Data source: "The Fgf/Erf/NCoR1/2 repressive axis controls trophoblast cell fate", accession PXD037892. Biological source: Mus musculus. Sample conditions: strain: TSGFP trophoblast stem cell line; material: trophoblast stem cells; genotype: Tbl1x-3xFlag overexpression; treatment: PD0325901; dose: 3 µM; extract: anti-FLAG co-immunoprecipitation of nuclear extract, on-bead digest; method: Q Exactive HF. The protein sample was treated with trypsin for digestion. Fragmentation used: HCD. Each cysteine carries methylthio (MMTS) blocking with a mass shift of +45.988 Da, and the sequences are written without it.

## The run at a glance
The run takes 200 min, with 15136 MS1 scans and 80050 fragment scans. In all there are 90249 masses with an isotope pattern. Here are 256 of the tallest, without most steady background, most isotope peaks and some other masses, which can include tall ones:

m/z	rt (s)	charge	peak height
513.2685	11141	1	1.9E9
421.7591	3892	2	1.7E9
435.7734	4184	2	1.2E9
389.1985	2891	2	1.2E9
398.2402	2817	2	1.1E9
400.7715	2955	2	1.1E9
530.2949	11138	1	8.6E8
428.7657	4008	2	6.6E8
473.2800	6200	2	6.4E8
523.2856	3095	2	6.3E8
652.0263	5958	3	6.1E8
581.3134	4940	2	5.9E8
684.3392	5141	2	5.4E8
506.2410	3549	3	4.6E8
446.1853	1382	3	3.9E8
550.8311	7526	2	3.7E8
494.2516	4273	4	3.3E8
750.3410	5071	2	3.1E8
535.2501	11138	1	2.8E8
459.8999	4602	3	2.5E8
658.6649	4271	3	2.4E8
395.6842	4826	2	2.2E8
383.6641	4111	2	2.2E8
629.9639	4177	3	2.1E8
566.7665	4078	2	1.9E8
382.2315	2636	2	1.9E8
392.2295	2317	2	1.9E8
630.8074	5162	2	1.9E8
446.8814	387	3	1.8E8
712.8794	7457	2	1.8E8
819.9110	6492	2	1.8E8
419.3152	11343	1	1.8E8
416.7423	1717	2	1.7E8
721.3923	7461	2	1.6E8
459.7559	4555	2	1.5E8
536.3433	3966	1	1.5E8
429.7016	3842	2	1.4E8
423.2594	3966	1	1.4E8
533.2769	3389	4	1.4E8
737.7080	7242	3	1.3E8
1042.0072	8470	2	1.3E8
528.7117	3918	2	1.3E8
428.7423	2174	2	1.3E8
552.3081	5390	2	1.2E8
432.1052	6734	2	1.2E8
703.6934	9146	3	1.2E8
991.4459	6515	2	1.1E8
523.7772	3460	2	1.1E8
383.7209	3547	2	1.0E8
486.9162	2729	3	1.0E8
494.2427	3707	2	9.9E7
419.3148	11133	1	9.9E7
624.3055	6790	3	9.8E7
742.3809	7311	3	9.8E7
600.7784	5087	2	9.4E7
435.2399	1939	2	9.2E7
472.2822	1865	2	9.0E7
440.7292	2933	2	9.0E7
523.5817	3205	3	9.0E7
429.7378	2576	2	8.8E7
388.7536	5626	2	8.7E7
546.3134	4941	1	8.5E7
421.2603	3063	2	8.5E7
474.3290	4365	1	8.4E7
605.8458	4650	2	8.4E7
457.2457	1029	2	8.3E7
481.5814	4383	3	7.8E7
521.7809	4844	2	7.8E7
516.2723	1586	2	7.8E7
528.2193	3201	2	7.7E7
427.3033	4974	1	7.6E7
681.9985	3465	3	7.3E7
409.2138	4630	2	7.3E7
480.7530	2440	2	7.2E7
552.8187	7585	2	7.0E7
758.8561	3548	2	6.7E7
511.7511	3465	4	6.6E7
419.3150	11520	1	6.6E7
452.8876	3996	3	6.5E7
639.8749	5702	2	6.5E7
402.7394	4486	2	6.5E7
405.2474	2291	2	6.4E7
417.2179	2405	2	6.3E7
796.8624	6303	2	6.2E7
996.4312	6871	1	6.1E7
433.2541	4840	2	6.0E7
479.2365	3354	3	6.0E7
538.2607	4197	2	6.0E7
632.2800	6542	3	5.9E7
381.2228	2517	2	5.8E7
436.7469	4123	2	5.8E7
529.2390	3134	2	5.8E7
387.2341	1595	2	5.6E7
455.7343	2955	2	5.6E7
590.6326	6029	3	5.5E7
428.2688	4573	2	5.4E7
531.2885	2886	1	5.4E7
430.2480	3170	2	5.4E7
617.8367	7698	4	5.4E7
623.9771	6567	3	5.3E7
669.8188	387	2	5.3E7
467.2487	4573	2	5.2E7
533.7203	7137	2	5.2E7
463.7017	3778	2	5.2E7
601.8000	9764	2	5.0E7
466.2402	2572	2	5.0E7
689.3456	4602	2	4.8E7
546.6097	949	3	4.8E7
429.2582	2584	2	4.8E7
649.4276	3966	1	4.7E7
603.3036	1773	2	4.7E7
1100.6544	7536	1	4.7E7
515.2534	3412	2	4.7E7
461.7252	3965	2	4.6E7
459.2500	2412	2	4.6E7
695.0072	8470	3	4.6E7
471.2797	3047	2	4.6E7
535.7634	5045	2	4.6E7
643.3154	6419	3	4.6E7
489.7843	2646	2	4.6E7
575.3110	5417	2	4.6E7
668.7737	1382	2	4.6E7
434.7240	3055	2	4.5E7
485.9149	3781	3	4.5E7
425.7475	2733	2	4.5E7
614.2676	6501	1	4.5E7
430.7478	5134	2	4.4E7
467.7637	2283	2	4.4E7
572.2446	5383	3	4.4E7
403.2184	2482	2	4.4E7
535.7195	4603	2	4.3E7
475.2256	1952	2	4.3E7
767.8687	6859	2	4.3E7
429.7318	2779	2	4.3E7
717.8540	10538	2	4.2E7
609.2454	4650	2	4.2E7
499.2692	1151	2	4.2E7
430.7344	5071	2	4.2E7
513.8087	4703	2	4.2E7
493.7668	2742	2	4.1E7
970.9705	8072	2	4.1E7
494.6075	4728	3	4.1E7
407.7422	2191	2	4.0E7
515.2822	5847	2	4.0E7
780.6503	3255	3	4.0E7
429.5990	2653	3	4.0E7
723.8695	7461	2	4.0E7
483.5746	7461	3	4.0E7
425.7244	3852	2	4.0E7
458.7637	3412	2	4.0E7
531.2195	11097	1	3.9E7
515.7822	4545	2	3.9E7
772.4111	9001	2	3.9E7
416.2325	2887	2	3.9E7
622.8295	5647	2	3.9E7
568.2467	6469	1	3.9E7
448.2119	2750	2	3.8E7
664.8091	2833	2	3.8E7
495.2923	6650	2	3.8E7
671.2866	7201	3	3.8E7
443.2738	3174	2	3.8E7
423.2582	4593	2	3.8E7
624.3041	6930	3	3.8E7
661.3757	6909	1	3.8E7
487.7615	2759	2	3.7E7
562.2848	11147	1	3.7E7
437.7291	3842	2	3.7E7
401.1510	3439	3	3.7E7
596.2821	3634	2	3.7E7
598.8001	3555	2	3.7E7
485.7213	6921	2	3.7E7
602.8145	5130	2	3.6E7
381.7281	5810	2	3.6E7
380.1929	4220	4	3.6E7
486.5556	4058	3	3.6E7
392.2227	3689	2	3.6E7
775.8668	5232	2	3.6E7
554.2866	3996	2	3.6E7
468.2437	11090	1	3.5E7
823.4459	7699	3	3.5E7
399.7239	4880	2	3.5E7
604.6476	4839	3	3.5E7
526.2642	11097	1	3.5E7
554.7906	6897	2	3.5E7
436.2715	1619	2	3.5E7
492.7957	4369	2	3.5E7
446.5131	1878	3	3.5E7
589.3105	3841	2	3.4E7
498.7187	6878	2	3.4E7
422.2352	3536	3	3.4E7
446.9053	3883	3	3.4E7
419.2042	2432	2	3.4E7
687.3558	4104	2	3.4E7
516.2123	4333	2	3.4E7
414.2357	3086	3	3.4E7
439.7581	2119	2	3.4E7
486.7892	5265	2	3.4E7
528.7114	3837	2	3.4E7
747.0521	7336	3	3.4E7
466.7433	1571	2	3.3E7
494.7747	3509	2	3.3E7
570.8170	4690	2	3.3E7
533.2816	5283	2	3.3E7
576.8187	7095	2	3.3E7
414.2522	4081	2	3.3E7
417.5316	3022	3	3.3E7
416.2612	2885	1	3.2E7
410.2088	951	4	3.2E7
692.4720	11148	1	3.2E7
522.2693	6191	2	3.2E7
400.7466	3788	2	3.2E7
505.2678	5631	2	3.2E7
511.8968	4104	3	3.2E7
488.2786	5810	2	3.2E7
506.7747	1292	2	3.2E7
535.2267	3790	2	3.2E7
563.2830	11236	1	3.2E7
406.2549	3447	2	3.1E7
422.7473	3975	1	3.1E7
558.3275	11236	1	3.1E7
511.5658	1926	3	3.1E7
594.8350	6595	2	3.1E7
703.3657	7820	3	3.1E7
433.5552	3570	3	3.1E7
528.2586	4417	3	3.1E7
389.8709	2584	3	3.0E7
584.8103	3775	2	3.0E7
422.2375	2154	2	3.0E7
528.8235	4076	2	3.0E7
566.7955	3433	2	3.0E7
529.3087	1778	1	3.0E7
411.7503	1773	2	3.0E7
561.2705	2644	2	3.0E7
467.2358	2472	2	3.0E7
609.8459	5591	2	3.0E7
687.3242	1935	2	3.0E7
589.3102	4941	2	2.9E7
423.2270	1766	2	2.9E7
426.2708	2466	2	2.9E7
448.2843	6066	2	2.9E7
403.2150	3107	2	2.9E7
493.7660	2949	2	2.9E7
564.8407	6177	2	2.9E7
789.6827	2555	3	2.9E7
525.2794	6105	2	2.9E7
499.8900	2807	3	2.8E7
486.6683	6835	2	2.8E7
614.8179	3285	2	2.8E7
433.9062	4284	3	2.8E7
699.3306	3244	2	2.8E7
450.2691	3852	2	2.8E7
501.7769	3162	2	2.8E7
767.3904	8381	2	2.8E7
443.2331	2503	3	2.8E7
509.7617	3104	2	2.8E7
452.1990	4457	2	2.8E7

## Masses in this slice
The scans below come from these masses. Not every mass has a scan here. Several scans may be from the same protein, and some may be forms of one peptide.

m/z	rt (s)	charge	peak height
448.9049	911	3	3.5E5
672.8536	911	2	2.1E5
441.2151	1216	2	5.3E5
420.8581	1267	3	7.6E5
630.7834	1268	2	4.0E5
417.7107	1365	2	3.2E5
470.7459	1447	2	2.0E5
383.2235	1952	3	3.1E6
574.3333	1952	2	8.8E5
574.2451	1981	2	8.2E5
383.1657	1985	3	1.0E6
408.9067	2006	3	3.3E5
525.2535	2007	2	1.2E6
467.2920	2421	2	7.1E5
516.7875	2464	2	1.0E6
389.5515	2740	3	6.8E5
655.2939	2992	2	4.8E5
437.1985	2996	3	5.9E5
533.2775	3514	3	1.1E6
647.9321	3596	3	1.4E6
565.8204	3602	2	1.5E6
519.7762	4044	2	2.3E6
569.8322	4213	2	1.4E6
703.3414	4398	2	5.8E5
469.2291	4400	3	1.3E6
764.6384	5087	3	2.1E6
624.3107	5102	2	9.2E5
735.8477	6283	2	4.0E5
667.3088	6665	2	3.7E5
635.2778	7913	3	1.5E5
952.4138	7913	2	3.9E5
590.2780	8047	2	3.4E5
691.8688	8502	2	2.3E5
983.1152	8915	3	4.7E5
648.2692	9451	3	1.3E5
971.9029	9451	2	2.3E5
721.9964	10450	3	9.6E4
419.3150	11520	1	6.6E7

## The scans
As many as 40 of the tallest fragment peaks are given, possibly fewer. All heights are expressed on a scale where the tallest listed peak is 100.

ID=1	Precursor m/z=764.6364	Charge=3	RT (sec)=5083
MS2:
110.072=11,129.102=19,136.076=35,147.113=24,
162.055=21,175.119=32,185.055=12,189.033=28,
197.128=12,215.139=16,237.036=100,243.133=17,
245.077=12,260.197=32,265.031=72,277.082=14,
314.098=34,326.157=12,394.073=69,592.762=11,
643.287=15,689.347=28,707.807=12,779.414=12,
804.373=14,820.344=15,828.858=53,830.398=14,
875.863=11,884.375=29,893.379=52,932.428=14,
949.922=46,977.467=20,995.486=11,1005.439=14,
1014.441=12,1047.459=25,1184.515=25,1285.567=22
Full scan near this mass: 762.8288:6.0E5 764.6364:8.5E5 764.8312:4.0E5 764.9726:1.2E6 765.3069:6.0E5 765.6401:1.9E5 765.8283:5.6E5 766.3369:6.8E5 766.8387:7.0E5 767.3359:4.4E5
Rank 1: DCELENQETHDQDGNEELK
Assignment confidence: 99%
Other contenders: none in contention
Protein: SAFB-like transcription modulator (Sltm, Q8CH25)
What each peak is: 237.036 is a2, 265.031 is b2, 394.073 is b3, 828.858 is y14^2, 893.379 is y15^2, 949.922 is y16^2, 260.197 is y2, 884.375 is y15-H2O^2, 689.347 is y6, 1047.459 is y9, 1184.515 is y10, 147.113 is y1, 1285.567 is y11, 129.102 is y1-H2O, 243.133 is internal-EL, 215.139 is internal-EL-CO, 643.287 is y11^2, 820.344 is y14-NH3^2, 932.428 is y8, 1005.439 is y17-H2O^2, 804.373 is y7, 1014.441 is y17^2, 707.807 is y12^2, 110.072 is imm H, 592.762 is y10^2

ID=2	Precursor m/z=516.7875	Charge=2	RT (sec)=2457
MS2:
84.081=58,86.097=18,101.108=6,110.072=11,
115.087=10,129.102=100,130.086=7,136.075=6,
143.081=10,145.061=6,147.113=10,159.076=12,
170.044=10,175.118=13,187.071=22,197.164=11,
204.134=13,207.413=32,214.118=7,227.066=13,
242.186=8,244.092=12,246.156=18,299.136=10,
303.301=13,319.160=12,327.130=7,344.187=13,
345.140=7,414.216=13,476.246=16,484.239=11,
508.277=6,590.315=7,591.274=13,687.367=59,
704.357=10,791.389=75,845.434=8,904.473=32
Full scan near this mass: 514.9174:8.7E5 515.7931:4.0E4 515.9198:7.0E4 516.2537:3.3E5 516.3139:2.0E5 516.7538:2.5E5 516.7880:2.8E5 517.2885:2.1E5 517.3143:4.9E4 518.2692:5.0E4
Rank 1: KLSLDTEAR
Assignment confidence: 99%
Other contenders: none in contention
Protein: SAFB-like transcription modulator (Sltm, Q8CH25)
What each peak is: 791.389 is y7, 84.081 is imm K-NH3, 904.473 is y8, 86.097 is imm L/I, 246.156 is y2, 476.246 is y4, 591.274 is y5, 175.118 is y1, 704.357 is y6, 242.186 is b2, 101.108 is a1, 508.277 is parent-NH3^2

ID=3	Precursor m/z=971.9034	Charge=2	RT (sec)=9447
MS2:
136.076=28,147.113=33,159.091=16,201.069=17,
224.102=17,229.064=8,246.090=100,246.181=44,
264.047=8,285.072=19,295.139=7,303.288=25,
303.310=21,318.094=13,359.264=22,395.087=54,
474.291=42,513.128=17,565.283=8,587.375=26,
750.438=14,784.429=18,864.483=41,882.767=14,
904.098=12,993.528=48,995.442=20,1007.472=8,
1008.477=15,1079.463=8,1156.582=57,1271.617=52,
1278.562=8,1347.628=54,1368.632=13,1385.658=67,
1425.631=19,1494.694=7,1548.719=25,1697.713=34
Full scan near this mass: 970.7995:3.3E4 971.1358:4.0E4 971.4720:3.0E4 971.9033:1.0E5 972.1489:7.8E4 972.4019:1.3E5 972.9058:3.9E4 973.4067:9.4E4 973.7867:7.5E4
Rank 1: MNCYNDYENYIDIVK
Assignment confidence: 99%
Other contenders: none in contention
Protein: Polynucleotide 5'-hydroxyl-kinase NOL9 (Nol9, Q3TZX8)
What each peak is: 246.090 is b2, 1385.658 is y11, 1156.582 is y9, 395.087 is b3, 1271.617 is y10, 993.528 is y8, 246.181 is y2, 474.291 is y4, 864.483 is y7, 1697.713 is y13, 147.113 is y1, 136.076 is imm Y, 587.375 is y5, 1548.719 is y12, 359.264 is y3, 750.438 is y6, 1368.632 is y11-NH3, 264.047 is internal-NC, 229.064 is b2-NH3

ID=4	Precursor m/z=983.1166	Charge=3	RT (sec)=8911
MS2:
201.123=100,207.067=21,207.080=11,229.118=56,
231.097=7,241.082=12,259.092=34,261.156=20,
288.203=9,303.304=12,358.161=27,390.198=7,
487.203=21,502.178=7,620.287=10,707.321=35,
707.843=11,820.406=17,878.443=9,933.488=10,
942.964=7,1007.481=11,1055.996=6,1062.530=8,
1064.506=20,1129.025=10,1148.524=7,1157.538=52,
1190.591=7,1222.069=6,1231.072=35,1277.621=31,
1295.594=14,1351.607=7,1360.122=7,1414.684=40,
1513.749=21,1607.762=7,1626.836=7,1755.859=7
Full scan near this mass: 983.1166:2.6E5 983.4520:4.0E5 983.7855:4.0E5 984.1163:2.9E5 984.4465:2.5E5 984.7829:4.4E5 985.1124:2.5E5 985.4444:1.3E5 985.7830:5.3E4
Rank 1: DLEEFGENEEEIVHSQELLSTEENK
Assignment confidence: 99%
Other contenders: none in contention
Protein: SAFB-like transcription modulator (Sltm, Q8CH25)
What each peak is: 201.123 is a2, 229.118 is b2, 1157.538 is y20^2, 1414.684 is y12, 1231.072 is y21^2, 707.321 is y6, 259.092 is internal-EE, 1277.621 is y11, 358.161 is b3, 1513.749 is y13, 487.203 is b4, 1064.506 is y18^2, 261.156 is y2, 820.406 is y7, 1295.594 is y22^2, 241.082 is internal-EE-H2O, 707.843 is y12^2, 1007.481 is y17^2, 933.488 is y8, 620.287 is y5, 1129.025 is y19^2, 878.443 is y15^2, 1062.530 is y9, 1148.524 is y20-H2O^2, 942.964 is y16^2, 1360.122 is y23^2, 390.198 is y3, 1351.607 is y23-NH3^2, 502.178 is internal-ENEE, 1626.836 is y14, 231.097 is internal-TE, 1190.591 is y10, 1222.069 is y21-H2O^2, 1055.996 is y18-NH3^2

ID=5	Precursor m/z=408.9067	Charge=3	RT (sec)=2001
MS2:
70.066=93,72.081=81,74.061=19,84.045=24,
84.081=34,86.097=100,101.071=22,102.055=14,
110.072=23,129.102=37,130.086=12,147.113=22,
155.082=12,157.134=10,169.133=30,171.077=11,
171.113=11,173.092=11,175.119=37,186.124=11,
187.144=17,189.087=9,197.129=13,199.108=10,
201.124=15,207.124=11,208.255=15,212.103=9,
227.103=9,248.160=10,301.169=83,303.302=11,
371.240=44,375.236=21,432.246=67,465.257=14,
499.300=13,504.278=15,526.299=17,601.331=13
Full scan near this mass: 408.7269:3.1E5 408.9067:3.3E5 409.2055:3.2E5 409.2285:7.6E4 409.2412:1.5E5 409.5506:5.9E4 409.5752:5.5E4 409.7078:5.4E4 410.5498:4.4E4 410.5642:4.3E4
Rank 1: KVSPNVTQPVR
Assignment confidence: 90%
Other contenders: none in contention
Protein: Polynucleotide 5'-hydroxyl-kinase NOL9 (Nol9, Q3TZX8)
What each peak is: 70.066 is imm P, 72.081 is imm V, 371.240 is y3, 175.119 is y1, 84.081 is imm K-NH3, 84.045 is imm Q-NH3, 101.071 is imm Q, 74.061 is imm T, 526.299 is b5, 499.300 is y4, 186.124 is y3^2

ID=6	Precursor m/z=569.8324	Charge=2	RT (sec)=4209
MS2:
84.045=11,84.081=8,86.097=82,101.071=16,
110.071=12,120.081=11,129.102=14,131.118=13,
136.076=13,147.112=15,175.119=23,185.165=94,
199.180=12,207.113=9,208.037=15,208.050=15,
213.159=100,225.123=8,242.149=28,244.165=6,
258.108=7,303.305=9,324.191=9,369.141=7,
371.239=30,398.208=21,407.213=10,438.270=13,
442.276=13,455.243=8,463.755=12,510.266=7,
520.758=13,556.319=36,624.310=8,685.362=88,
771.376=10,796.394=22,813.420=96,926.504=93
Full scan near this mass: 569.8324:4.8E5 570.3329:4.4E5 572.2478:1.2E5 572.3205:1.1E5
Rank 1: VLLQENAPVR
Assignment confidence: 99%
Other contenders: none in contention
Protein: Polynucleotide 5'-hydroxyl-kinase NOL9 (Nol9, Q3TZX8)
What each peak is: 213.159 is b2, 813.420 is y7, 185.165 is a2, 926.504 is y8, 685.362 is y6, 86.097 is imm L/I, 556.319 is y5, 371.239 is y3, 242.149 is internal-LQ, 175.119 is y1, 796.394 is y7-NH3, 398.208 is y7-H2O^2, 101.071 is imm Q, 442.276 is y4, 463.755 is y8^2, 84.045 is imm E-H2O, 407.213 is y7^2, 455.243 is y8-NH3^2, 258.108 is internal-QE

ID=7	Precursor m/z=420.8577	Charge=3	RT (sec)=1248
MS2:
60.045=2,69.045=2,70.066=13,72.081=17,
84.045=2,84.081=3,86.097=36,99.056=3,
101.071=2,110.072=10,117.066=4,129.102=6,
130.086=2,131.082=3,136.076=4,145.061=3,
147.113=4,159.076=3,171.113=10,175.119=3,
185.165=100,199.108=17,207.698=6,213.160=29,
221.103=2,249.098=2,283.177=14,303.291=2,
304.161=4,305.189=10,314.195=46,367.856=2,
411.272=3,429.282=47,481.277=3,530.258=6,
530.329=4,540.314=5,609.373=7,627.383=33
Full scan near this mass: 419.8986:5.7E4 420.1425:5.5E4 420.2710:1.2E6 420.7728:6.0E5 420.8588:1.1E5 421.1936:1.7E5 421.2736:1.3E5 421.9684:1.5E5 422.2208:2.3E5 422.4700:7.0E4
Rank 1: GSGTQHYPEER
Assignment confidence: 90%
Other contenders: none in contention
Protein: SAFB-like transcription modulator (Sltm, Q8CH25)
What each peak is: 70.066 is imm P, 110.072 is imm H, 530.258 is y4, 136.076 is imm Y, 117.066 is a2, 304.161 is y2, 175.119 is y1, 145.061 is b2, 84.045 is imm E-H2O, 101.071 is imm Q, 60.045 is imm S

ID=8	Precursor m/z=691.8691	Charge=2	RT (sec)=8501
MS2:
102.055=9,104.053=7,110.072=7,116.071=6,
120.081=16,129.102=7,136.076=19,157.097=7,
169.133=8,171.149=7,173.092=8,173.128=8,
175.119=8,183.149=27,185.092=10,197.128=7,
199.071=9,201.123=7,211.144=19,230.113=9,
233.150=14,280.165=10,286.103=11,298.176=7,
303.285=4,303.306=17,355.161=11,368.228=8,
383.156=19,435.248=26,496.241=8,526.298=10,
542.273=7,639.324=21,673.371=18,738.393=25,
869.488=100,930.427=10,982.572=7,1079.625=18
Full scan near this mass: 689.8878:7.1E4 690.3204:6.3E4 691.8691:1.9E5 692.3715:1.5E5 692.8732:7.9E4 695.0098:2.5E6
Rank 1: ESSPLPVFTGHVL
Assignment confidence: 99%
Other contenders: none in contention
Protein: Polynucleotide 5'-hydroxyl-kinase NOL9 (Nol9, Q3TZX8)
What each peak is: 869.488 is y8, 183.149 is internal-PL-CO, 435.248 is y8^2, 639.324 is internal-PVFTGH, 383.156 is b4-H2O, 211.144 is internal-PL, 1079.625 is y10, 673.371 is y6, 120.081 is imm F, 286.103 is b3-H2O, 280.165 is internal-SPL-H2O, 185.092 is internal-SP, 526.298 is y5, 102.055 is a1, 199.071 is b2-H2O, 496.241 is b5-H2O, 169.133 is internal-PV-CO, 368.228 is y3, 298.176 is internal-SPL, 982.572 is y9, 110.072 is imm H, 157.097 is internal-SP-CO, 197.128 is internal-PV

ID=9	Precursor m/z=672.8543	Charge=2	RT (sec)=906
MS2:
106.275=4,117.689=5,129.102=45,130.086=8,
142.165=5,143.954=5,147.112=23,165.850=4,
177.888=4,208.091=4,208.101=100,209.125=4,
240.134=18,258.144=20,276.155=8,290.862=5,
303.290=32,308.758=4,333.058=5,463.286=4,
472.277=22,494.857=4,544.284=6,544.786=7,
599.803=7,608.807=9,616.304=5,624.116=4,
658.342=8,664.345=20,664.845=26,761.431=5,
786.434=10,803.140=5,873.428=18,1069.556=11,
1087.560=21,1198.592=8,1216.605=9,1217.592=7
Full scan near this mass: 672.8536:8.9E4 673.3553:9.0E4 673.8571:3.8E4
Rank 1: KEDSVKGEPVEK
Assignment confidence: 99%
Other contenders: none in contention
Protein: SAFB-like transcription modulator (Sltm, Q8CH25)
What each peak is: 129.102 is y1-H2O, 664.845 is parent-NH3^2 13C, 147.112 is y1, 472.277 is y4, 1087.560 is y10, 258.144 is b2, 664.345 is parent-NH3^2, 240.134 is b2-H2O, 873.428 is b8, 1069.556 is b10, 786.434 is y7, 1216.605 is y11, 608.807 is y11^2, 276.155 is y2, 130.086 is y1-NH3, 1198.592 is b11, 658.342 is y6, 544.786 is y10^2 13C, 599.803 is b11^2, 544.284 is y10^2

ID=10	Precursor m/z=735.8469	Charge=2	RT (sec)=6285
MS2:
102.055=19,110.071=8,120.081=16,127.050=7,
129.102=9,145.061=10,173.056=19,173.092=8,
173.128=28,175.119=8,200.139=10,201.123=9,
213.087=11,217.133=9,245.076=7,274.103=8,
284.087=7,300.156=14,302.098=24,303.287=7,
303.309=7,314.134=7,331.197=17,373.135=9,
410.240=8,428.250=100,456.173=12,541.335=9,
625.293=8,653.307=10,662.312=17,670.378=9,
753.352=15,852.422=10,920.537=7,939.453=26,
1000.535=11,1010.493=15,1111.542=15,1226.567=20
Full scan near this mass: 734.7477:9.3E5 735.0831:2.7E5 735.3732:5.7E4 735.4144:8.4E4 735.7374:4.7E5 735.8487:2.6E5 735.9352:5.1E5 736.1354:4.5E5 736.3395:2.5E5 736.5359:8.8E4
Rank 1: FPDTASVQSSFER
Assignment confidence: 99%
Other contenders: none in contention
Protein: SAFB-like transcription modulator (Sltm, Q8CH25)
What each peak is: 939.453 is y8, 1226.567 is y11, 102.055 is imm E, 662.312 is y12^2, 120.081 is imm F, 753.352 is y6, 1111.542 is y10, 1010.493 is y9, 653.307 is y12-H2O^2, 852.422 is y7, 217.133 is a2, 625.293 is y5, 175.119 is y1, 314.134 is internal-PDT

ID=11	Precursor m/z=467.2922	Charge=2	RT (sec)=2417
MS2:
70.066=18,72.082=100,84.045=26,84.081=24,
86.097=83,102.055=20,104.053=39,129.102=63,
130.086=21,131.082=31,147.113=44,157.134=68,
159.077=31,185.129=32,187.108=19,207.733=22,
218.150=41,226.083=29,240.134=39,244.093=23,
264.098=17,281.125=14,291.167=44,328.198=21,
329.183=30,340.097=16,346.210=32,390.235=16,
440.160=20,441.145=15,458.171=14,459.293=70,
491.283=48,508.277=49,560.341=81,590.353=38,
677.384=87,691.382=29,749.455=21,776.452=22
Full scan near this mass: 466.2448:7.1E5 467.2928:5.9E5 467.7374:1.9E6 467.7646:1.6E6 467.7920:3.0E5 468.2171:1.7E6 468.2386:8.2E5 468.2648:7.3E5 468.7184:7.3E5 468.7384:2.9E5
Rank 1: ALLKPYTK
Assignment confidence: 40%
Other contenders: none in contention
Protein: Polynucleotide 5'-hydroxyl-kinase NOL9 (Nol9, Q3TZX8), if the peptide is right
What each peak is: 86.097 is imm L/I, 157.134 is a2, 129.102 is y1-H2O, 508.277 is y4, 147.113 is y1, 185.129 is b2, 84.081 is imm K-NH3, 749.455 is y6, 130.086 is y1-NH3, 70.066 is imm P
Looks chimeric with: GTVSVTVSGK, charge 2, m/z 467.76; its peaks: 159.077 is b2, 291.167 is y3, 390.235 is y4, 491.283 is y5, 590.353 is y6, 677.384 is y7, 776.452 is y8

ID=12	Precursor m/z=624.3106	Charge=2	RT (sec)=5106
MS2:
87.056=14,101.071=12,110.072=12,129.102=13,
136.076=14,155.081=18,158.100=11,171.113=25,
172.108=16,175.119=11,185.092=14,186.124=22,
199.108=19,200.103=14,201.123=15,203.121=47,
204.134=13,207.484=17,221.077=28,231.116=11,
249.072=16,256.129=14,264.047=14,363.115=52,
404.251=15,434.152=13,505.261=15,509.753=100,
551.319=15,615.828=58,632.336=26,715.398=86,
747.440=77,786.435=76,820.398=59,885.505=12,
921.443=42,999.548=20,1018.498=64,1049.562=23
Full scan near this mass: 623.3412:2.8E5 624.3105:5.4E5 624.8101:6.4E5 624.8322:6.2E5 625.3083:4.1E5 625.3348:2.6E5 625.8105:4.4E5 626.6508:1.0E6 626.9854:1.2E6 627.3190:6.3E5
Rank 1: VCNVAPIAGETK
Assignment confidence: 90%
Other contenders: none in contention
Protein: Nucleolar GTP-binding protein 2 (Gnl2, Q99LH1)
What each peak is: 715.398 is y7, 786.435 is y8, 363.115 is b3, 221.077 is a2, 999.548 is y10, 249.072 is b2, 505.261 is y5, 87.056 is imm N, 434.152 is internal-CNVA, 129.102 is y1-H2O, 885.505 is y9
Looks chimeric with: QASSQPVFSLGK, charge 2, m/z 624.83; its peaks: 200.103 is b2, 204.134 is y2, 404.251 is y4, 551.319 is y5, 747.440 is y7, 1049.562 is y10

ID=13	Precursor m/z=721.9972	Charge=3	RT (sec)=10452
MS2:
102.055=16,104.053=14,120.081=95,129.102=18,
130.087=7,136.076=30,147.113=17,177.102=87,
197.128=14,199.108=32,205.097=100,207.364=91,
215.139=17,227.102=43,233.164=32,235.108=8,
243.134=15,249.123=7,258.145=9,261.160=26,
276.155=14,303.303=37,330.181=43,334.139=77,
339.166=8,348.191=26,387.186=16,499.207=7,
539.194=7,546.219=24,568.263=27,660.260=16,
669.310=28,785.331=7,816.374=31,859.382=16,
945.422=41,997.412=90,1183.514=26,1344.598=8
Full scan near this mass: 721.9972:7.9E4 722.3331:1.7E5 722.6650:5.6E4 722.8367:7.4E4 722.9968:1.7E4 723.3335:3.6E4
Rank 1: GFEIPEFGDNLEFTYEEK
Assignment confidence: 99%
Other contenders: none in contention
Protein: Polynucleotide 5'-hydroxyl-kinase NOL9 (Nol9, Q3TZX8)
What each peak is: 205.097 is b2, 120.081 is imm F, 177.102 is a2, 334.139 is b3, 227.102 is internal-PE, 945.422 is y7, 199.108 is internal-PE-CO, 816.374 is y6, 136.076 is imm Y, 669.310 is y5, 568.263 is y4, 546.219 is internal-PEFGD, 129.102 is y1-H2O, 147.113 is y1, 215.139 is internal-EI-CO, 102.055 is imm E, 387.186 is y3-H2O, 859.382 is y14^2, 660.260 is internal-PEFGDN, 243.134 is internal-EI, 276.155 is y2, 258.145 is y2-H2O, 1344.598 is y11, 130.087 is y1-NH3, 249.123 is internal-FT
Looks chimeric with: LFSVPDFVGDACK, charge 2, m/z 722.33; its peaks: 261.160 is b2, 348.191 is b3, 539.194 is y5, 785.331 is y7, 997.412 is y9, 1183.514 is y11

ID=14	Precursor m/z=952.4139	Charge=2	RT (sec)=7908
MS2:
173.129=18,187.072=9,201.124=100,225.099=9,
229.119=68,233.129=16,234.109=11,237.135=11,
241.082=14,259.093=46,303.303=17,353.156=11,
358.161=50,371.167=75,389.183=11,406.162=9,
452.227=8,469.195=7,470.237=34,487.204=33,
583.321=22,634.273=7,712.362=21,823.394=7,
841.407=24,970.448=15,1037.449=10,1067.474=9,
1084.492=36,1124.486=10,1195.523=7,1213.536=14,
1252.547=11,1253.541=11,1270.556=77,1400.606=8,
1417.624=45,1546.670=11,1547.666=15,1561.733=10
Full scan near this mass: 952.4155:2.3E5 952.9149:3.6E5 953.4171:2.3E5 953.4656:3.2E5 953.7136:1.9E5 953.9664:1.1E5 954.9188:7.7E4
Compared with scan 4, this peptide measures about 1043.51 Da lighter. The peaks in common include that scan's b2, b3 and b4. Shifted by that mass: scan 4's y11 to 234.109 (y2 here), y12 to 371.167 (y3 here), y13 to 470.237 (y4 here), y14 to 583.321 (y5 here).
Rank 1: DLEEFGENEEEIVHSQ
Assignment confidence: 99%
Other contenders: none in contention
Protein: SAFB-like transcription modulator (Sltm, Q8CH25)
What each peak is: 201.124 is a2, 1270.556 is y11, 371.167 is y3, 229.119 is b2, 358.161 is b3, 259.093 is internal-EE, 1417.624 is y12, 1084.492 is y9, 470.237 is y4, 487.204 is b4, 841.407 is y7, 583.321 is y5, 712.362 is y6, 970.448 is y8, 1547.666 is y13 13C, 1213.536 is y10, 241.082 is internal-EE-H2O, 1546.670 is y13, 1253.541 is y11-H2O 13C, 237.135 is internal-VH, 353.156 is y3-H2O, 234.109 is y2, 1252.547 is y11-H2O, 187.072 is internal-GE, 225.099 is internal-HS, 406.162 is internal-EEF, 1067.474 is y9-NH3, 1400.606 is y12-NH3, 452.227 is y4-H2O, 469.195 is b4-H2O, 1195.523 is y10-H2O, 823.394 is y7-H2O, 634.273 is b5

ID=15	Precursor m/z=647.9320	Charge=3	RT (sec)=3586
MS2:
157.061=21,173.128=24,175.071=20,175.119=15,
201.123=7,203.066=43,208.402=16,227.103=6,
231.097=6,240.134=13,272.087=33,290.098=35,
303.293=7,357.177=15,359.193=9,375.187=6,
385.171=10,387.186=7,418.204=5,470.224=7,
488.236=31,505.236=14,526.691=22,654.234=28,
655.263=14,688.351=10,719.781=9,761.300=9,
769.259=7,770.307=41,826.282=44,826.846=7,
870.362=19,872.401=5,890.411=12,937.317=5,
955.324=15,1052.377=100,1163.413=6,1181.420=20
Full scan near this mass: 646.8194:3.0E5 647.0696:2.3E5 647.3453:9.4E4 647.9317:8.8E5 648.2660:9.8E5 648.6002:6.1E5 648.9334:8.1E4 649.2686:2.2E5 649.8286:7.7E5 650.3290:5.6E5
Rank 1: SDSITEKEPEGDCSQDR
Assignment confidence: 99%
Other contenders: none in contention
Protein: Nucleolar GTP-binding protein 2 (Gnl2, Q99LH1)
What each peak is: 1052.377 is y9, 826.282 is y7, 203.066 is b2, 770.307 is y13^2, 290.098 is b3, 272.087 is b3-H2O, 488.236 is internal-TEKE, 654.234 is y5, 173.128 is internal-SI-CO, 526.691 is y9^2, 1181.420 is y10, 175.071 is a2, 870.362 is y15^2, 175.119 is y1, 955.324 is y8, 505.236 is y4, 655.263 is y11^2, 890.411 is b8, 385.171 is b4-H2O, 359.193 is internal-TEK, 719.781 is y12^2, 761.300 is y13-H2O^2, 826.846 is y14^2, 769.259 is y6, 387.186 is internal-EKE, 201.123 is internal-SI, 1163.413 is y10-H2O, 231.097 is internal-TE, 227.103 is internal-EP, 418.204 is y3, 937.317 is y8-H2O, 872.401 is b8-H2O

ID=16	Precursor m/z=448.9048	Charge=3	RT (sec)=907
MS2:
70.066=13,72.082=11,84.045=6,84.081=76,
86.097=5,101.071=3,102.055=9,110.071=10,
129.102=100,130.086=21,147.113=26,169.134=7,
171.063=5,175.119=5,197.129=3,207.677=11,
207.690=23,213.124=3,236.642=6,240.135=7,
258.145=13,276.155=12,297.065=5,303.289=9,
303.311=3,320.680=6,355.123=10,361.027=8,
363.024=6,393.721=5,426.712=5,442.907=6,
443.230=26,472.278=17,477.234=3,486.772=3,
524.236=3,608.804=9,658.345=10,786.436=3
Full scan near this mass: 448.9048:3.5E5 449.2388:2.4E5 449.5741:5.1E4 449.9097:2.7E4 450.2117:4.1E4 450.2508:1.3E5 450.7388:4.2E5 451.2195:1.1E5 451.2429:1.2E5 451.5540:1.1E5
The same neutral mass as scan 9, in a different charge state and at about the same time. The peaks in common include that scan's b2, y1, y2, y4, y6, y7 and y11^2.
Rank 1: KEDSVKGEPVEK
Assignment confidence: 99%
Other contenders: none in contention
Protein: SAFB-like transcription modulator (Sltm, Q8CH25)
What each peak is: 129.102 is y1-H2O, 84.081 is imm K-NH3, 443.230 is parent-NH3^3, 147.113 is y1, 130.086 is y1-NH3, 472.278 is y4, 258.145 is b2, 70.066 is imm P, 276.155 is y2, 72.082 is imm V, 658.345 is y6, 102.055 is imm E, 608.804 is y11^2, 240.135 is b2-H2O, 84.045 is imm E-H2O, 236.642 is y4^2, 393.721 is y7^2, 486.772 is y9^2, 477.234 is b9-NH3^2, 786.436 is y7

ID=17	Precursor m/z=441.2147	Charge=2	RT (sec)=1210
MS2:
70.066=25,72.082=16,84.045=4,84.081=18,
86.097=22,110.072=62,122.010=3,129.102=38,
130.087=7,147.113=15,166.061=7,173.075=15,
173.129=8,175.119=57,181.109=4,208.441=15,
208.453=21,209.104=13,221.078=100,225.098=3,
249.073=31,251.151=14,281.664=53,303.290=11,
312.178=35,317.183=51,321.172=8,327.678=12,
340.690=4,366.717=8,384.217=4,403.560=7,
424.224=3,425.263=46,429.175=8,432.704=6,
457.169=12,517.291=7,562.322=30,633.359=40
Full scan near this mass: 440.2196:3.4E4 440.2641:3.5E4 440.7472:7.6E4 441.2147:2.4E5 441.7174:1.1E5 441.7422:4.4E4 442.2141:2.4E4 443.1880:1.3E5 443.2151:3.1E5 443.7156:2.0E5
Rank 1: CVAHLHR
Assignment confidence: 99%
Other contenders: none in contention
Protein: SAFB-like transcription modulator (Sltm, Q8CH25)
What each peak is: 221.078 is a2, 110.072 is imm H, 175.119 is y1, 281.664 is y4^2, 317.183 is y5^2, 425.263 is y3, 633.359 is y5, 312.178 is y2, 249.073 is b2, 562.322 is y4, 86.097 is imm L/I, 72.082 is imm V, 251.151 is internal-HL, 209.104 is internal-AH, 457.169 is b4, 366.717 is y6^2, 429.175 is a4, 432.704 is parent-NH3^2, 181.109 is internal-AH-CO, 122.010 is a1

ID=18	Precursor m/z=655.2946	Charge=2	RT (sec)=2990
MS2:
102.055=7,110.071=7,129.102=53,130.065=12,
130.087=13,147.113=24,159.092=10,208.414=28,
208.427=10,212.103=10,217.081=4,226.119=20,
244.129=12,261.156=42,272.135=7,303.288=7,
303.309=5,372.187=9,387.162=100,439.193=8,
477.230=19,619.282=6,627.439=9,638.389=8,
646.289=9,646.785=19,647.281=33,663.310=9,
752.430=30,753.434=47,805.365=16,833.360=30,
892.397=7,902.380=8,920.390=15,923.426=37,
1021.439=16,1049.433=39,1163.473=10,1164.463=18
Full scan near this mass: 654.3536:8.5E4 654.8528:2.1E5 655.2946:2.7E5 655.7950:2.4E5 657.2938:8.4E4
Rank 1: RDDPYWSENK
Assignment confidence: 99%
Other contenders: none in contention
Protein: SAFB-like transcription modulator (Sltm, Q8CH25)
What each peak is: 387.162 is b3, 129.102 is y1-H2O, 261.156 is y2, 1049.433 is b8, 923.426 is y7, 647.281 is b5, 833.360 is b6, 147.113 is y1, 646.785 is parent-NH3^2, 477.230 is y4, 805.365 is a6, 1021.439 is a8, 920.390 is b7, 130.087 is y1-NH3, 244.129 is y2-NH3, 159.092 is imm W, 1163.473 is b9, 646.289 is parent-H2O^2, 663.310 is y5, 372.187 is y3-H2O, 902.380 is b7-H2O, 102.055 is imm E, 272.135 is b2, 892.397 is a7, 619.282 is a5, 217.081 is internal-SE

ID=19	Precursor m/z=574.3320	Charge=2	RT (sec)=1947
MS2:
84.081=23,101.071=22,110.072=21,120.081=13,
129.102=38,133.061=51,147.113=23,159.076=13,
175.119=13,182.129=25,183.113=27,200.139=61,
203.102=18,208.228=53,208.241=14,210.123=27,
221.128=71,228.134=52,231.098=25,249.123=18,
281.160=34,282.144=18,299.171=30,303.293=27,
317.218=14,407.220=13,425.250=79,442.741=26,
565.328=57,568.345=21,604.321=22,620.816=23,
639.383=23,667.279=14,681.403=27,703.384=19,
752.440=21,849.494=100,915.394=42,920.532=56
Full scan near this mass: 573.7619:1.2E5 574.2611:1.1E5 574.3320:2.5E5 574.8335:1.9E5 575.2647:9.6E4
Rank 1: QVAPAGAHVAVK
Assignment confidence: 99%
Other contenders: none in contention
Protein: Polynucleotide 5'-hydroxyl-kinase NOL9 (Nol9, Q3TZX8)
What each peak is: 849.494 is y9, 425.250 is y9^2, 200.139 is a2, 565.328 is parent-H2O^2, 920.532 is y10, 228.134 is b2, 129.102 is y1-H2O, 281.160 is b3-H2O, 299.171 is b3, 210.123 is b2-H2O, 681.403 is y7, 442.741 is b10-H2O^2, 147.113 is y1, 84.081 is imm K-NH3, 101.071 is a1, 752.440 is y8, 110.072 is imm H, 282.144 is b3-NH3, 317.218 is y3, 407.220 is b9-H2O^2

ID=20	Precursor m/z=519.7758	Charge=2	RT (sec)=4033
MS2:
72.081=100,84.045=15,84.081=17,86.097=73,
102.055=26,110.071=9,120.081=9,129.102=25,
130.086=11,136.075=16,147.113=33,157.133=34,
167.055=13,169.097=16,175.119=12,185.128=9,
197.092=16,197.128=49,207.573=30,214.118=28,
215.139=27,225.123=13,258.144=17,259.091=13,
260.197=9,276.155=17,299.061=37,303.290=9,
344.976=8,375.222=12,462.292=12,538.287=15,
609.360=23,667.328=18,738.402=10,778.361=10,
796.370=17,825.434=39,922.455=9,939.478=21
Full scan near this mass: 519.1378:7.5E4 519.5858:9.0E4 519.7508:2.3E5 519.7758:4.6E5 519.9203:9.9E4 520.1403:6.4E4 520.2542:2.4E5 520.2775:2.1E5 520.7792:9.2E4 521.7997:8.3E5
Rank 1: VNSEFTTLK
Assignment confidence: 99%
Other contenders: none in contention
Protein: Polynucleotide 5'-hydroxyl-kinase NOL9 (Nol9, Q3TZX8)
What each peak is: 72.081 is imm V, 86.097 is imm L/I, 197.128 is internal-TL-H2O, 825.434 is y7, 147.113 is y1, 214.118 is b2, 215.139 is internal-TL, 102.055 is imm E, 129.102 is y1-H2O, 609.360 is y5, 939.478 is y8, 84.081 is imm K-NH3, 197.092 is b2-NH3, 84.045 is imm E-H2O, 462.292 is y4, 130.086 is y1-NH3, 738.402 is y6, 120.081 is imm F, 260.197 is y2, 922.455 is y8-NH3

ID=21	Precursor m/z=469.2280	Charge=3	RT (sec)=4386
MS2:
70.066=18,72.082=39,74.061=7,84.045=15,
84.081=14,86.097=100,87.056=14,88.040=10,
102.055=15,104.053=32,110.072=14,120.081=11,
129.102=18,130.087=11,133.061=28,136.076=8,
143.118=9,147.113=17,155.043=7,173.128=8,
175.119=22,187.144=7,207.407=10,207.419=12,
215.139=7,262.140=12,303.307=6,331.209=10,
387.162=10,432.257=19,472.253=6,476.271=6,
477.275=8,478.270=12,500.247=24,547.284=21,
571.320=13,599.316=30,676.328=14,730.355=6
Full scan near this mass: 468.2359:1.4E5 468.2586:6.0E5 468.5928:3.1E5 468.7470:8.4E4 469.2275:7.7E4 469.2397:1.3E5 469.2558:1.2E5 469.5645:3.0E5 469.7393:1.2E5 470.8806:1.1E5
Rank 1: DRDLVMEDTGVR
Assignment confidence: 99%
Other contenders: none in contention
Protein: Nucleolar GTP-binding protein 2 (Gnl2, Q99LH1)
What each peak is: 86.097 is imm L/I, 72.082 is imm V, 104.053 is imm M, 599.316 is b5, 500.247 is b4, 175.119 is y1, 547.284 is y5, 432.257 is y4, 102.055 is imm E, 84.045 is imm E-H2O, 676.328 is y6, 571.320 is a5, 88.040 is a1, 387.162 is b3, 331.209 is y3, 74.061 is imm T, 472.253 is a4, 730.355 is b6

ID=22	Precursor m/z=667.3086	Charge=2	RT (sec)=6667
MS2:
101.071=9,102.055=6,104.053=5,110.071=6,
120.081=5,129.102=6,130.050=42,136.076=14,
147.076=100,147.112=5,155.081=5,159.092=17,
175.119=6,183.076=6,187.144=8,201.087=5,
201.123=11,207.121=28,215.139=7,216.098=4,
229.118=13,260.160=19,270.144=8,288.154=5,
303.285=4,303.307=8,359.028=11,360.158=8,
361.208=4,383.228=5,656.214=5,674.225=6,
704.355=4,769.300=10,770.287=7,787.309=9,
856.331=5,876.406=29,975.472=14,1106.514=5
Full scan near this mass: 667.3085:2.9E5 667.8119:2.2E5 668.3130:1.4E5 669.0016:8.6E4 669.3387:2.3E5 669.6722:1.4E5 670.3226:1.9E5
Rank 1: EAEDDNISVTIQ
Assignment confidence: 99%
Other contenders: none in contention
Protein: SAFB-like transcription modulator (Sltm, Q8CH25)
What each peak is: 147.076 is y1, 130.050 is y1-NH3, 260.160 is y2, 201.123 is internal-IS, 769.300 is b7-H2O, 787.309 is b7, 101.071 is imm Q, 187.144 is internal-TI-CO, 270.144 is internal-SVT-H2O, 770.287 is b7-NH3, 215.139 is internal-TI, 183.076 is b2-H2O, 674.225 is b6, 102.055 is a1, 288.154 is internal-SVT, 201.087 is b2, 656.214 is b6-H2O, 856.331 is b8-H2O, 361.208 is y3

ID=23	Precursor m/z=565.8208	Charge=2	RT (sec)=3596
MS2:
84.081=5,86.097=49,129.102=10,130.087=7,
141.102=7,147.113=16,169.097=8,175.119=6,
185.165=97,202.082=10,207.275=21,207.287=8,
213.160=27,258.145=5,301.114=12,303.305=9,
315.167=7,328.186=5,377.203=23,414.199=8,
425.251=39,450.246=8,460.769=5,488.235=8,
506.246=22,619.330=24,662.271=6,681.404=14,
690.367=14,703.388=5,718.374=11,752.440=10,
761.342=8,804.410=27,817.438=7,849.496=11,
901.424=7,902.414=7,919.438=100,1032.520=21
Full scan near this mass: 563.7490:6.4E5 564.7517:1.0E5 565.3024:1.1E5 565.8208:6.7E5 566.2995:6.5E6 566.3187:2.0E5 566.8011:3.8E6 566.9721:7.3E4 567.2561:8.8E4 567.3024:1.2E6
Compared with scan 19, this peptide measures about 17.02 Da lighter. The peaks in common include scan 19's y1, y7, y8, y9 and y9^2.
Rank 1: (-17.03)-QVAPAGAHVAVK
Assignment confidence: 90%
Other contenders: none in contention
Protein: Polynucleotide 5'-hydroxyl-kinase NOL9 (Nol9, Q3TZX8)
What each peak is: 425.251 is y9^2, 147.113 is y1, 681.404 is y7, 849.496 is y9, 129.102 is y1-H2O, 752.440 is y8, 130.087 is y1-NH3, 460.769 is y10^2, 84.081 is imm K-NH3
Looks chimeric with: VLDNAIETEK, charge 2, m/z 566.30; its peaks: 213.160 is b2, 328.186 is b3, 377.203 is y3, 506.246 is y4, 619.330 is y5, 690.367 is y6, 804.410 is y7, 919.438 is y8, 1032.520 is y9

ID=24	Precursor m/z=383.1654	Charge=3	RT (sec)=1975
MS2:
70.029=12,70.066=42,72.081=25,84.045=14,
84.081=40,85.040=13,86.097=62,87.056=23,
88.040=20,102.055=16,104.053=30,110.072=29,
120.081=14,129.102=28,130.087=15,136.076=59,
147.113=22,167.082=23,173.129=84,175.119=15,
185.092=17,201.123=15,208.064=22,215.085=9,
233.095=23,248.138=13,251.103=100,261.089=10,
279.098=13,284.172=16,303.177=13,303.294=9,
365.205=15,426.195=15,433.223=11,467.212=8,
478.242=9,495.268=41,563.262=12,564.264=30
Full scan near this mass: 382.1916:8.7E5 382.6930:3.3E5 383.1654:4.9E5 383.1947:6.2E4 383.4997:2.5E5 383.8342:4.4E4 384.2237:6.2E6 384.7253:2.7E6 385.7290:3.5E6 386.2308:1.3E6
Rank 1: DYEMNPNHK
Assignment confidence: 99%
Other contenders: none in contention
Protein: SAFB-like transcription modulator (Sltm, Q8CH25)
What each peak is: 251.103 is a2, 136.076 is imm Y, 70.066 is imm P, 495.268 is y4, 84.081 is imm K-NH3, 104.053 is imm M, 110.072 is imm H, 129.102 is y1-H2O, 87.056 is imm N, 147.113 is y1, 88.040 is a1, 284.172 is y2, 102.055 is imm E, 426.195 is y7-H2O^2, 130.087 is y1-NH3, 84.045 is imm E-H2O, 248.138 is y4^2, 279.098 is b2, 261.089 is b2-H2O, 478.242 is y4-NH3

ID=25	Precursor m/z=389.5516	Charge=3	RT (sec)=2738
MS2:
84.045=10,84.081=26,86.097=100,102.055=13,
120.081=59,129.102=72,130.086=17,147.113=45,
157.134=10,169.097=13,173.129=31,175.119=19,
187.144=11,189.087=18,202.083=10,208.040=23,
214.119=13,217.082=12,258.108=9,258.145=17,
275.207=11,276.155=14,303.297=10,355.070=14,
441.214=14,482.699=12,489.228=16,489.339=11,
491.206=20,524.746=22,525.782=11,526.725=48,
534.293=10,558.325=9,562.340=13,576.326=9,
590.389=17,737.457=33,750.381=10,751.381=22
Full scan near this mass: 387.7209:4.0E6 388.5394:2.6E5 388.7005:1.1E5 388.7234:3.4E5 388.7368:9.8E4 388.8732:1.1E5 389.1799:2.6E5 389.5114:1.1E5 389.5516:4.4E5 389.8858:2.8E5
Relative to scan 20, this peptide measures about 128.10 Da heavier. Shared peaks include that scan's b2 and y1. Shifted by that mass: that scan's y4 to 590.389 (y5 here), y5 to 737.457 (y6 here).
Rank 1: VNSEFTTLKK
Assignment confidence: 99%
Other contenders: none in contention
Protein: Polynucleotide 5'-hydroxyl-kinase NOL9 (Nol9, Q3TZX8)
What each peak is: 86.097 is imm L/I, 129.102 is y1-H2O, 120.081 is imm F, 147.113 is y1, 737.457 is y6, 84.081 is imm K-NH3, 130.086 is y1-NH3, 590.389 is y5, 214.119 is b2, 102.055 is imm E, 489.339 is y4, 275.207 is y2, 525.782 is y9-NH3^2, 84.045 is imm E-H2O, 534.293 is y9^2

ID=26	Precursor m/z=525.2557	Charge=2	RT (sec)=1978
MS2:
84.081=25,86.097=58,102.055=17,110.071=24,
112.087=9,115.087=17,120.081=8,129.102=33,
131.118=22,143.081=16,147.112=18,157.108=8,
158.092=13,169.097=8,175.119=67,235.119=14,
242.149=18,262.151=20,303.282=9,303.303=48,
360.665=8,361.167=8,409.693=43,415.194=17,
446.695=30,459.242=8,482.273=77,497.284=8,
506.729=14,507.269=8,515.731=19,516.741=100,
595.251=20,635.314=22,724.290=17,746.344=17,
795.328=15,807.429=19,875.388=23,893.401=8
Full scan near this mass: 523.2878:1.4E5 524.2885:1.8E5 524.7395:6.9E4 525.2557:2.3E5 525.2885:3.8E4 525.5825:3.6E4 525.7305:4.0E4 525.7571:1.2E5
Rank 1: REEPSFER
Assignment confidence: 98%
Other contenders: none in contention
Protein: SAFB-like transcription modulator (Sltm, Q8CH25)
What each peak is: 516.741 is parent-NH3^2, 175.119 is y1, 875.388 is b7, 635.314 is y5, 102.055 is imm E, 415.194 is b3, 746.344 is b6, 158.092 is y1-NH3, 112.087 is imm R-NH3, 120.081 is imm F, 157.108 is y1-H2O, 893.401 is y7

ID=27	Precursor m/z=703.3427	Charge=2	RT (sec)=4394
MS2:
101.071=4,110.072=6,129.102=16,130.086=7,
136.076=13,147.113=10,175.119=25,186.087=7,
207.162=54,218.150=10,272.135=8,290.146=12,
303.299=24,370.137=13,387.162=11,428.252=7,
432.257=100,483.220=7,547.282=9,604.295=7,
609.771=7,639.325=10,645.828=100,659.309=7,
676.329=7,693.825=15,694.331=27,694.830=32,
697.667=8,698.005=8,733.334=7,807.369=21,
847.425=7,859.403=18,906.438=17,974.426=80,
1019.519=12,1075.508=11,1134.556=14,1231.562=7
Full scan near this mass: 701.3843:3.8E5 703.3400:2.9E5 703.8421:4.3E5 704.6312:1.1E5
The same neutral mass as scan 21, at another charge and at about the same time. The peaks in common include scan 21's b3, y1, y4, y5 and y6.
Rank 1: DRDLVMEDTGVR
Assignment confidence: 99%
Other contenders: none in contention
Protein: Nucleolar GTP-binding protein 2 (Gnl2, Q99LH1)
What each peak is: 432.257 is y4, 645.828 is y11^2, 974.426 is b8, 694.830 is parent-NH3^2, 694.331 is parent-H2O^2, 175.119 is y1, 807.369 is y7, 859.403 is b7, 906.438 is y8, 1134.556 is y10, 370.137 is b3-NH3, 1019.519 is y9, 387.162 is b3, 547.282 is y5, 272.135 is b2, 676.329 is y6, 1231.562 is b11, 483.220 is b4-NH3, 659.309 is y6-NH3

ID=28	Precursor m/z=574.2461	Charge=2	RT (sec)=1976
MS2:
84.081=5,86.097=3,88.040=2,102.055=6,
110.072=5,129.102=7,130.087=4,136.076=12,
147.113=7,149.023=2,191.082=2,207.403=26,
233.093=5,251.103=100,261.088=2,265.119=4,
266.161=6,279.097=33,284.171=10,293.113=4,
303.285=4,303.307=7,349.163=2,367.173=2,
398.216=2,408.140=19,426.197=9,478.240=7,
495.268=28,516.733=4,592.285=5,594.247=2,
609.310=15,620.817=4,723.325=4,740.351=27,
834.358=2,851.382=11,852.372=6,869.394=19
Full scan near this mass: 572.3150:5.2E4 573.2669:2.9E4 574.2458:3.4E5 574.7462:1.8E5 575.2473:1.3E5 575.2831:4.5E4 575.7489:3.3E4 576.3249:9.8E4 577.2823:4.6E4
Same neutral mass as scan 24, at another charge and at about the same time. Shared peaks include scan 24's b2, y1, y2 and y4.
Rank 1: DYEMNPNHK
Assignment confidence: 99%
Other contenders: none in contention
Protein: SAFB-like transcription modulator (Sltm, Q8CH25)
What each peak is: 251.103 is a2, 279.097 is b2, 495.268 is y4, 740.351 is y6, 869.394 is y7, 408.140 is b3, 609.310 is y5, 136.076 is imm Y, 851.382 is y7-H2O, 284.171 is y2, 426.197 is y7-H2O^2, 129.102 is y1-H2O, 478.240 is y4-NH3, 147.113 is y1, 102.055 is imm E, 266.161 is y2-H2O, 852.372 is y7-NH3, 592.285 is y5-NH3, 110.072 is imm H, 84.081 is imm K-NH3, 516.733 is y8^2, 723.325 is y6-NH3, 293.113 is internal-YE, 130.087 is y1-NH3, 265.119 is internal-YE-CO, 88.040 is a1, 398.216 is y3, 349.163 is internal-PNH, 261.088 is b2-H2O

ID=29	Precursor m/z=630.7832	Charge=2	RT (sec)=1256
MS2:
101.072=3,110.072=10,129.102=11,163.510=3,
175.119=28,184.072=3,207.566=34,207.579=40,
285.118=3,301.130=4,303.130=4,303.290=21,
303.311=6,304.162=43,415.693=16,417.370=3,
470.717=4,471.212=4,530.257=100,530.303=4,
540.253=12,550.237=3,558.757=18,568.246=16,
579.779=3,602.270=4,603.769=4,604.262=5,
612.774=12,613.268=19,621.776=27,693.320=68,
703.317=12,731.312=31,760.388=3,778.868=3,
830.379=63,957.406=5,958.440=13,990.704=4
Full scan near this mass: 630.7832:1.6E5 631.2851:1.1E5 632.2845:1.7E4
The same neutral mass as scan 7, at another charge and at about the same time. Recurring here: scan 7's y1, y2 and y4.
Rank 1: GSGTQHYPEER
Assignment confidence: 99%
Other contenders: none in contention
Protein: SAFB-like transcription modulator (Sltm, Q8CH25)
What each peak is: 530.257 is y4, 693.320 is y5, 830.379 is y6, 304.162 is y2, 731.312 is b7, 175.119 is y1, 621.776 is parent-H2O^2, 558.757 is y9^2, 568.246 is b6, 415.693 is y6^2, 958.440 is y7, 540.253 is a6, 703.317 is a7, 110.072 is imm H, 957.406 is b9, 471.212 is y7-NH3^2, 303.130 is b4, 602.270 is y10^2, 301.130 is internal-HY, 470.717 is y7-H2O^2, 285.118 is b4-H2O, 550.237 is b6-H2O, 184.072 is b3-H2O, 101.072 is imm Q

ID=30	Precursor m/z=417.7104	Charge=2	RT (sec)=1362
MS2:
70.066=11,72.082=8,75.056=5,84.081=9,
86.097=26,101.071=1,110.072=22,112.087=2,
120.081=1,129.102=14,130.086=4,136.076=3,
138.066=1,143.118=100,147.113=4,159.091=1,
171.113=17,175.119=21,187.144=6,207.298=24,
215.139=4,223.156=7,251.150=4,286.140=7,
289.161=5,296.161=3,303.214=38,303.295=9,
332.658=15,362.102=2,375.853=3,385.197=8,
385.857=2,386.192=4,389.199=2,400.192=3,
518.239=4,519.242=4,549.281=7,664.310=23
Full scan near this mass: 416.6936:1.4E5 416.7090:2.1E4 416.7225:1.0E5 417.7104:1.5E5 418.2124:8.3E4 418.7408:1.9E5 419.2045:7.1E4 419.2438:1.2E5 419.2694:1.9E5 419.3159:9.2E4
Rank 1: GIDMDKR
Assignment confidence: 90%
Other contenders: none in contention
Protein: Polynucleotide 5'-hydroxyl-kinase NOL9 (Nol9, Q3TZX8)
What each peak is: 143.118 is a2, 303.214 is y2, 86.097 is imm L/I, 664.310 is y5, 175.119 is y1, 171.113 is b2, 332.658 is y5^2, 84.081 is imm K-NH3, 286.140 is b3, 549.281 is y4, 362.102 is internal-DMD, 112.087 is imm R-NH3, 389.199 is y6^2

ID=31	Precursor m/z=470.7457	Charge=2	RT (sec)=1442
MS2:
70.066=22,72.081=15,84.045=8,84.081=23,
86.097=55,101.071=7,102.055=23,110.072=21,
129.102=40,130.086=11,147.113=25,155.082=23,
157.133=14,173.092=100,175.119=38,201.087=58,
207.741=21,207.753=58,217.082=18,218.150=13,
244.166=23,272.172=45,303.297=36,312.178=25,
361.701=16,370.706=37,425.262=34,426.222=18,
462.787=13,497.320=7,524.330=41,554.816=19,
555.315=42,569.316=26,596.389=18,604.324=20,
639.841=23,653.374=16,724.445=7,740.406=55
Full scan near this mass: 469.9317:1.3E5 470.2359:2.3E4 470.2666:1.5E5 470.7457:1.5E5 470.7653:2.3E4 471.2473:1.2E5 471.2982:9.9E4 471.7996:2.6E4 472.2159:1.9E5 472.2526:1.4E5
Rank 1: AESEVLHR
Assignment confidence: 99%
Other contenders: none in contention
Protein: Polynucleotide 5'-hydroxyl-kinase NOL9 (Nol9, Q3TZX8)
What each peak is: 173.092 is a2, 201.087 is b2, 740.406 is y6, 86.097 is imm L/I, 524.330 is y4, 175.119 is y1, 370.706 is y6^2, 425.262 is y3, 312.178 is y2, 102.055 is imm E, 110.072 is imm H, 426.222 is y7-H2O^2, 217.082 is internal-ES, 361.701 is y6-H2O^2, 653.374 is y5, 72.081 is imm V, 84.045 is imm E-H2O

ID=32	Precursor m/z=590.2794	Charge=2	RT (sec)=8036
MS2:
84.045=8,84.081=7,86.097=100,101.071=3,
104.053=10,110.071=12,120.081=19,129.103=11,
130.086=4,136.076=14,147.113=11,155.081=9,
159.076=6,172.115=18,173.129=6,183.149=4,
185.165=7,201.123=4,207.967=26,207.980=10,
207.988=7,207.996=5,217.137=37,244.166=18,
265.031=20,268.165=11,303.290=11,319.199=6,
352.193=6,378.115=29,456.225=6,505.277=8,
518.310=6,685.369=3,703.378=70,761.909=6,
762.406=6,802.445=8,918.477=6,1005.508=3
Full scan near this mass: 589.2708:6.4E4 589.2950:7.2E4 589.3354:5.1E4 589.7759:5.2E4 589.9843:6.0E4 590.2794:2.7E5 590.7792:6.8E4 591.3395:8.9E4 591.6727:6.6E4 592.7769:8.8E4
Rank 1: CDLVPTWATK
Assignment confidence: 99%
Other contenders: none in contention
Protein: Nucleolar GTP-binding protein 2 (Gnl2, Q99LH1)
What each peak is: 86.097 is imm L/I, 703.378 is y6, 378.115 is b3, 265.031 is b2, 129.103 is y1-H2O, 147.113 is y1, 802.445 is y7, 505.277 is y4, 84.081 is imm K-NH3, 319.199 is y3, 456.225 is internal-PTWA, 352.193 is y6^2, 130.086 is y1-NH3, 685.369 is y6-H2O

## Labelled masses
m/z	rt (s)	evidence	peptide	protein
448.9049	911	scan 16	KEDSVKGEPVEK	Sltm
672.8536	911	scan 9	KEDSVKGEPVEK	Sltm
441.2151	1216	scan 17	CVAHLHR	Sltm
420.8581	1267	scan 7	GSGTQHYPEER	Sltm
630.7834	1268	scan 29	GSGTQHYPEER	Sltm
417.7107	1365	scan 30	GIDMDKR	Nol9
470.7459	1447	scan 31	AESEVLHR	Nol9
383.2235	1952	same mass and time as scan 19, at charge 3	QVAPAGAHVAVK	Nol9
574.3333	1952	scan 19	QVAPAGAHVAVK	Nol9
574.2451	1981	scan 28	DYEMNPNHK	Sltm
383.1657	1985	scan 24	DYEMNPNHK	Sltm
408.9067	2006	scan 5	KVSPNVTQPVR	Nol9
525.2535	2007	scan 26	REEPSFER	Sltm
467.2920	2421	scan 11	ALLKPYTK (only a guess)	Nol9, if the peptide is right
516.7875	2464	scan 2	KLSLDTEAR	Sltm
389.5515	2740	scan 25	VNSEFTTLKK	Nol9
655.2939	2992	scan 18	RDDPYWSENK	Sltm
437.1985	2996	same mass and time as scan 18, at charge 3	RDDPYWSENK	Sltm
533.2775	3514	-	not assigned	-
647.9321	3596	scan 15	SDSITEKEPEGDCSQDR	Gnl2
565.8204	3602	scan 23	(-17.03)-QVAPAGAHVAVK	Nol9
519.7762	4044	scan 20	VNSEFTTLK	Nol9
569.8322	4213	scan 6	VLLQENAPVR	Nol9
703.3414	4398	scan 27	DRDLVMEDTGVR	Gnl2
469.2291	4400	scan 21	DRDLVMEDTGVR	Gnl2
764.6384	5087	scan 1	DCELENQETHDQDGNEELK	Sltm
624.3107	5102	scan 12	VCNVAPIAGETK	Gnl2
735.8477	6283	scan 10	FPDTASVQSSFER	Sltm
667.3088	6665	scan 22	EAEDDNISVTIQ	Sltm
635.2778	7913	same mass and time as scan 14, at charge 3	DLEEFGENEEEIVHSQ	Sltm
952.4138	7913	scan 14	DLEEFGENEEEIVHSQ	Sltm
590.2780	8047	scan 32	CDLVPTWATK	Gnl2
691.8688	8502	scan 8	ESSPLPVFTGHVL	Nol9
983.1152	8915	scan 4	DLEEFGENEEEIVHSQELLSTEENK	Sltm
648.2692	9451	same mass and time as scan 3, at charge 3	MNCYNDYENYIDIVK	Nol9
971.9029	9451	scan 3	MNCYNDYENYIDIVK	Nol9
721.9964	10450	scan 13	GFEIPEFGDNLEFTYEEK	Nol9
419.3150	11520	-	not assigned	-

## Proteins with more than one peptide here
- Scans 1, 2, 4, 7, 9, 10, 14, 16, 17, 18, 22, 24, 26, 28 and 29: 12 peptides of SAFB-like transcription modulator (Sltm, Q8CH25). These scans cover residues 106-149, 237-248, 296-304, 308-319, 441-447, 735-753, 777-789, 808-815 and 938-948 of its 1031 residues.
- Scans 3, 5, 6, 8, 13, 19, 20, 23, 25, 30 and 31: 10 peptides of Polynucleotide 5'-hydroxyl-kinase NOL9 (Nol9, Q3TZX8). These scans cover residues 2-9, 64-75, 126-136, 263-282, 393-407, 483-513 and 630-636 of its 714 residues. Scan 11 may belong here too.
- Scans 12, 15, 21, 27 and 32: 4 peptides of Nucleolar GTP-binding protein 2 (Gnl2, Q99LH1). These scans cover residues 179-190, 257-266, 335-346 and 502-518 of its 728 residues.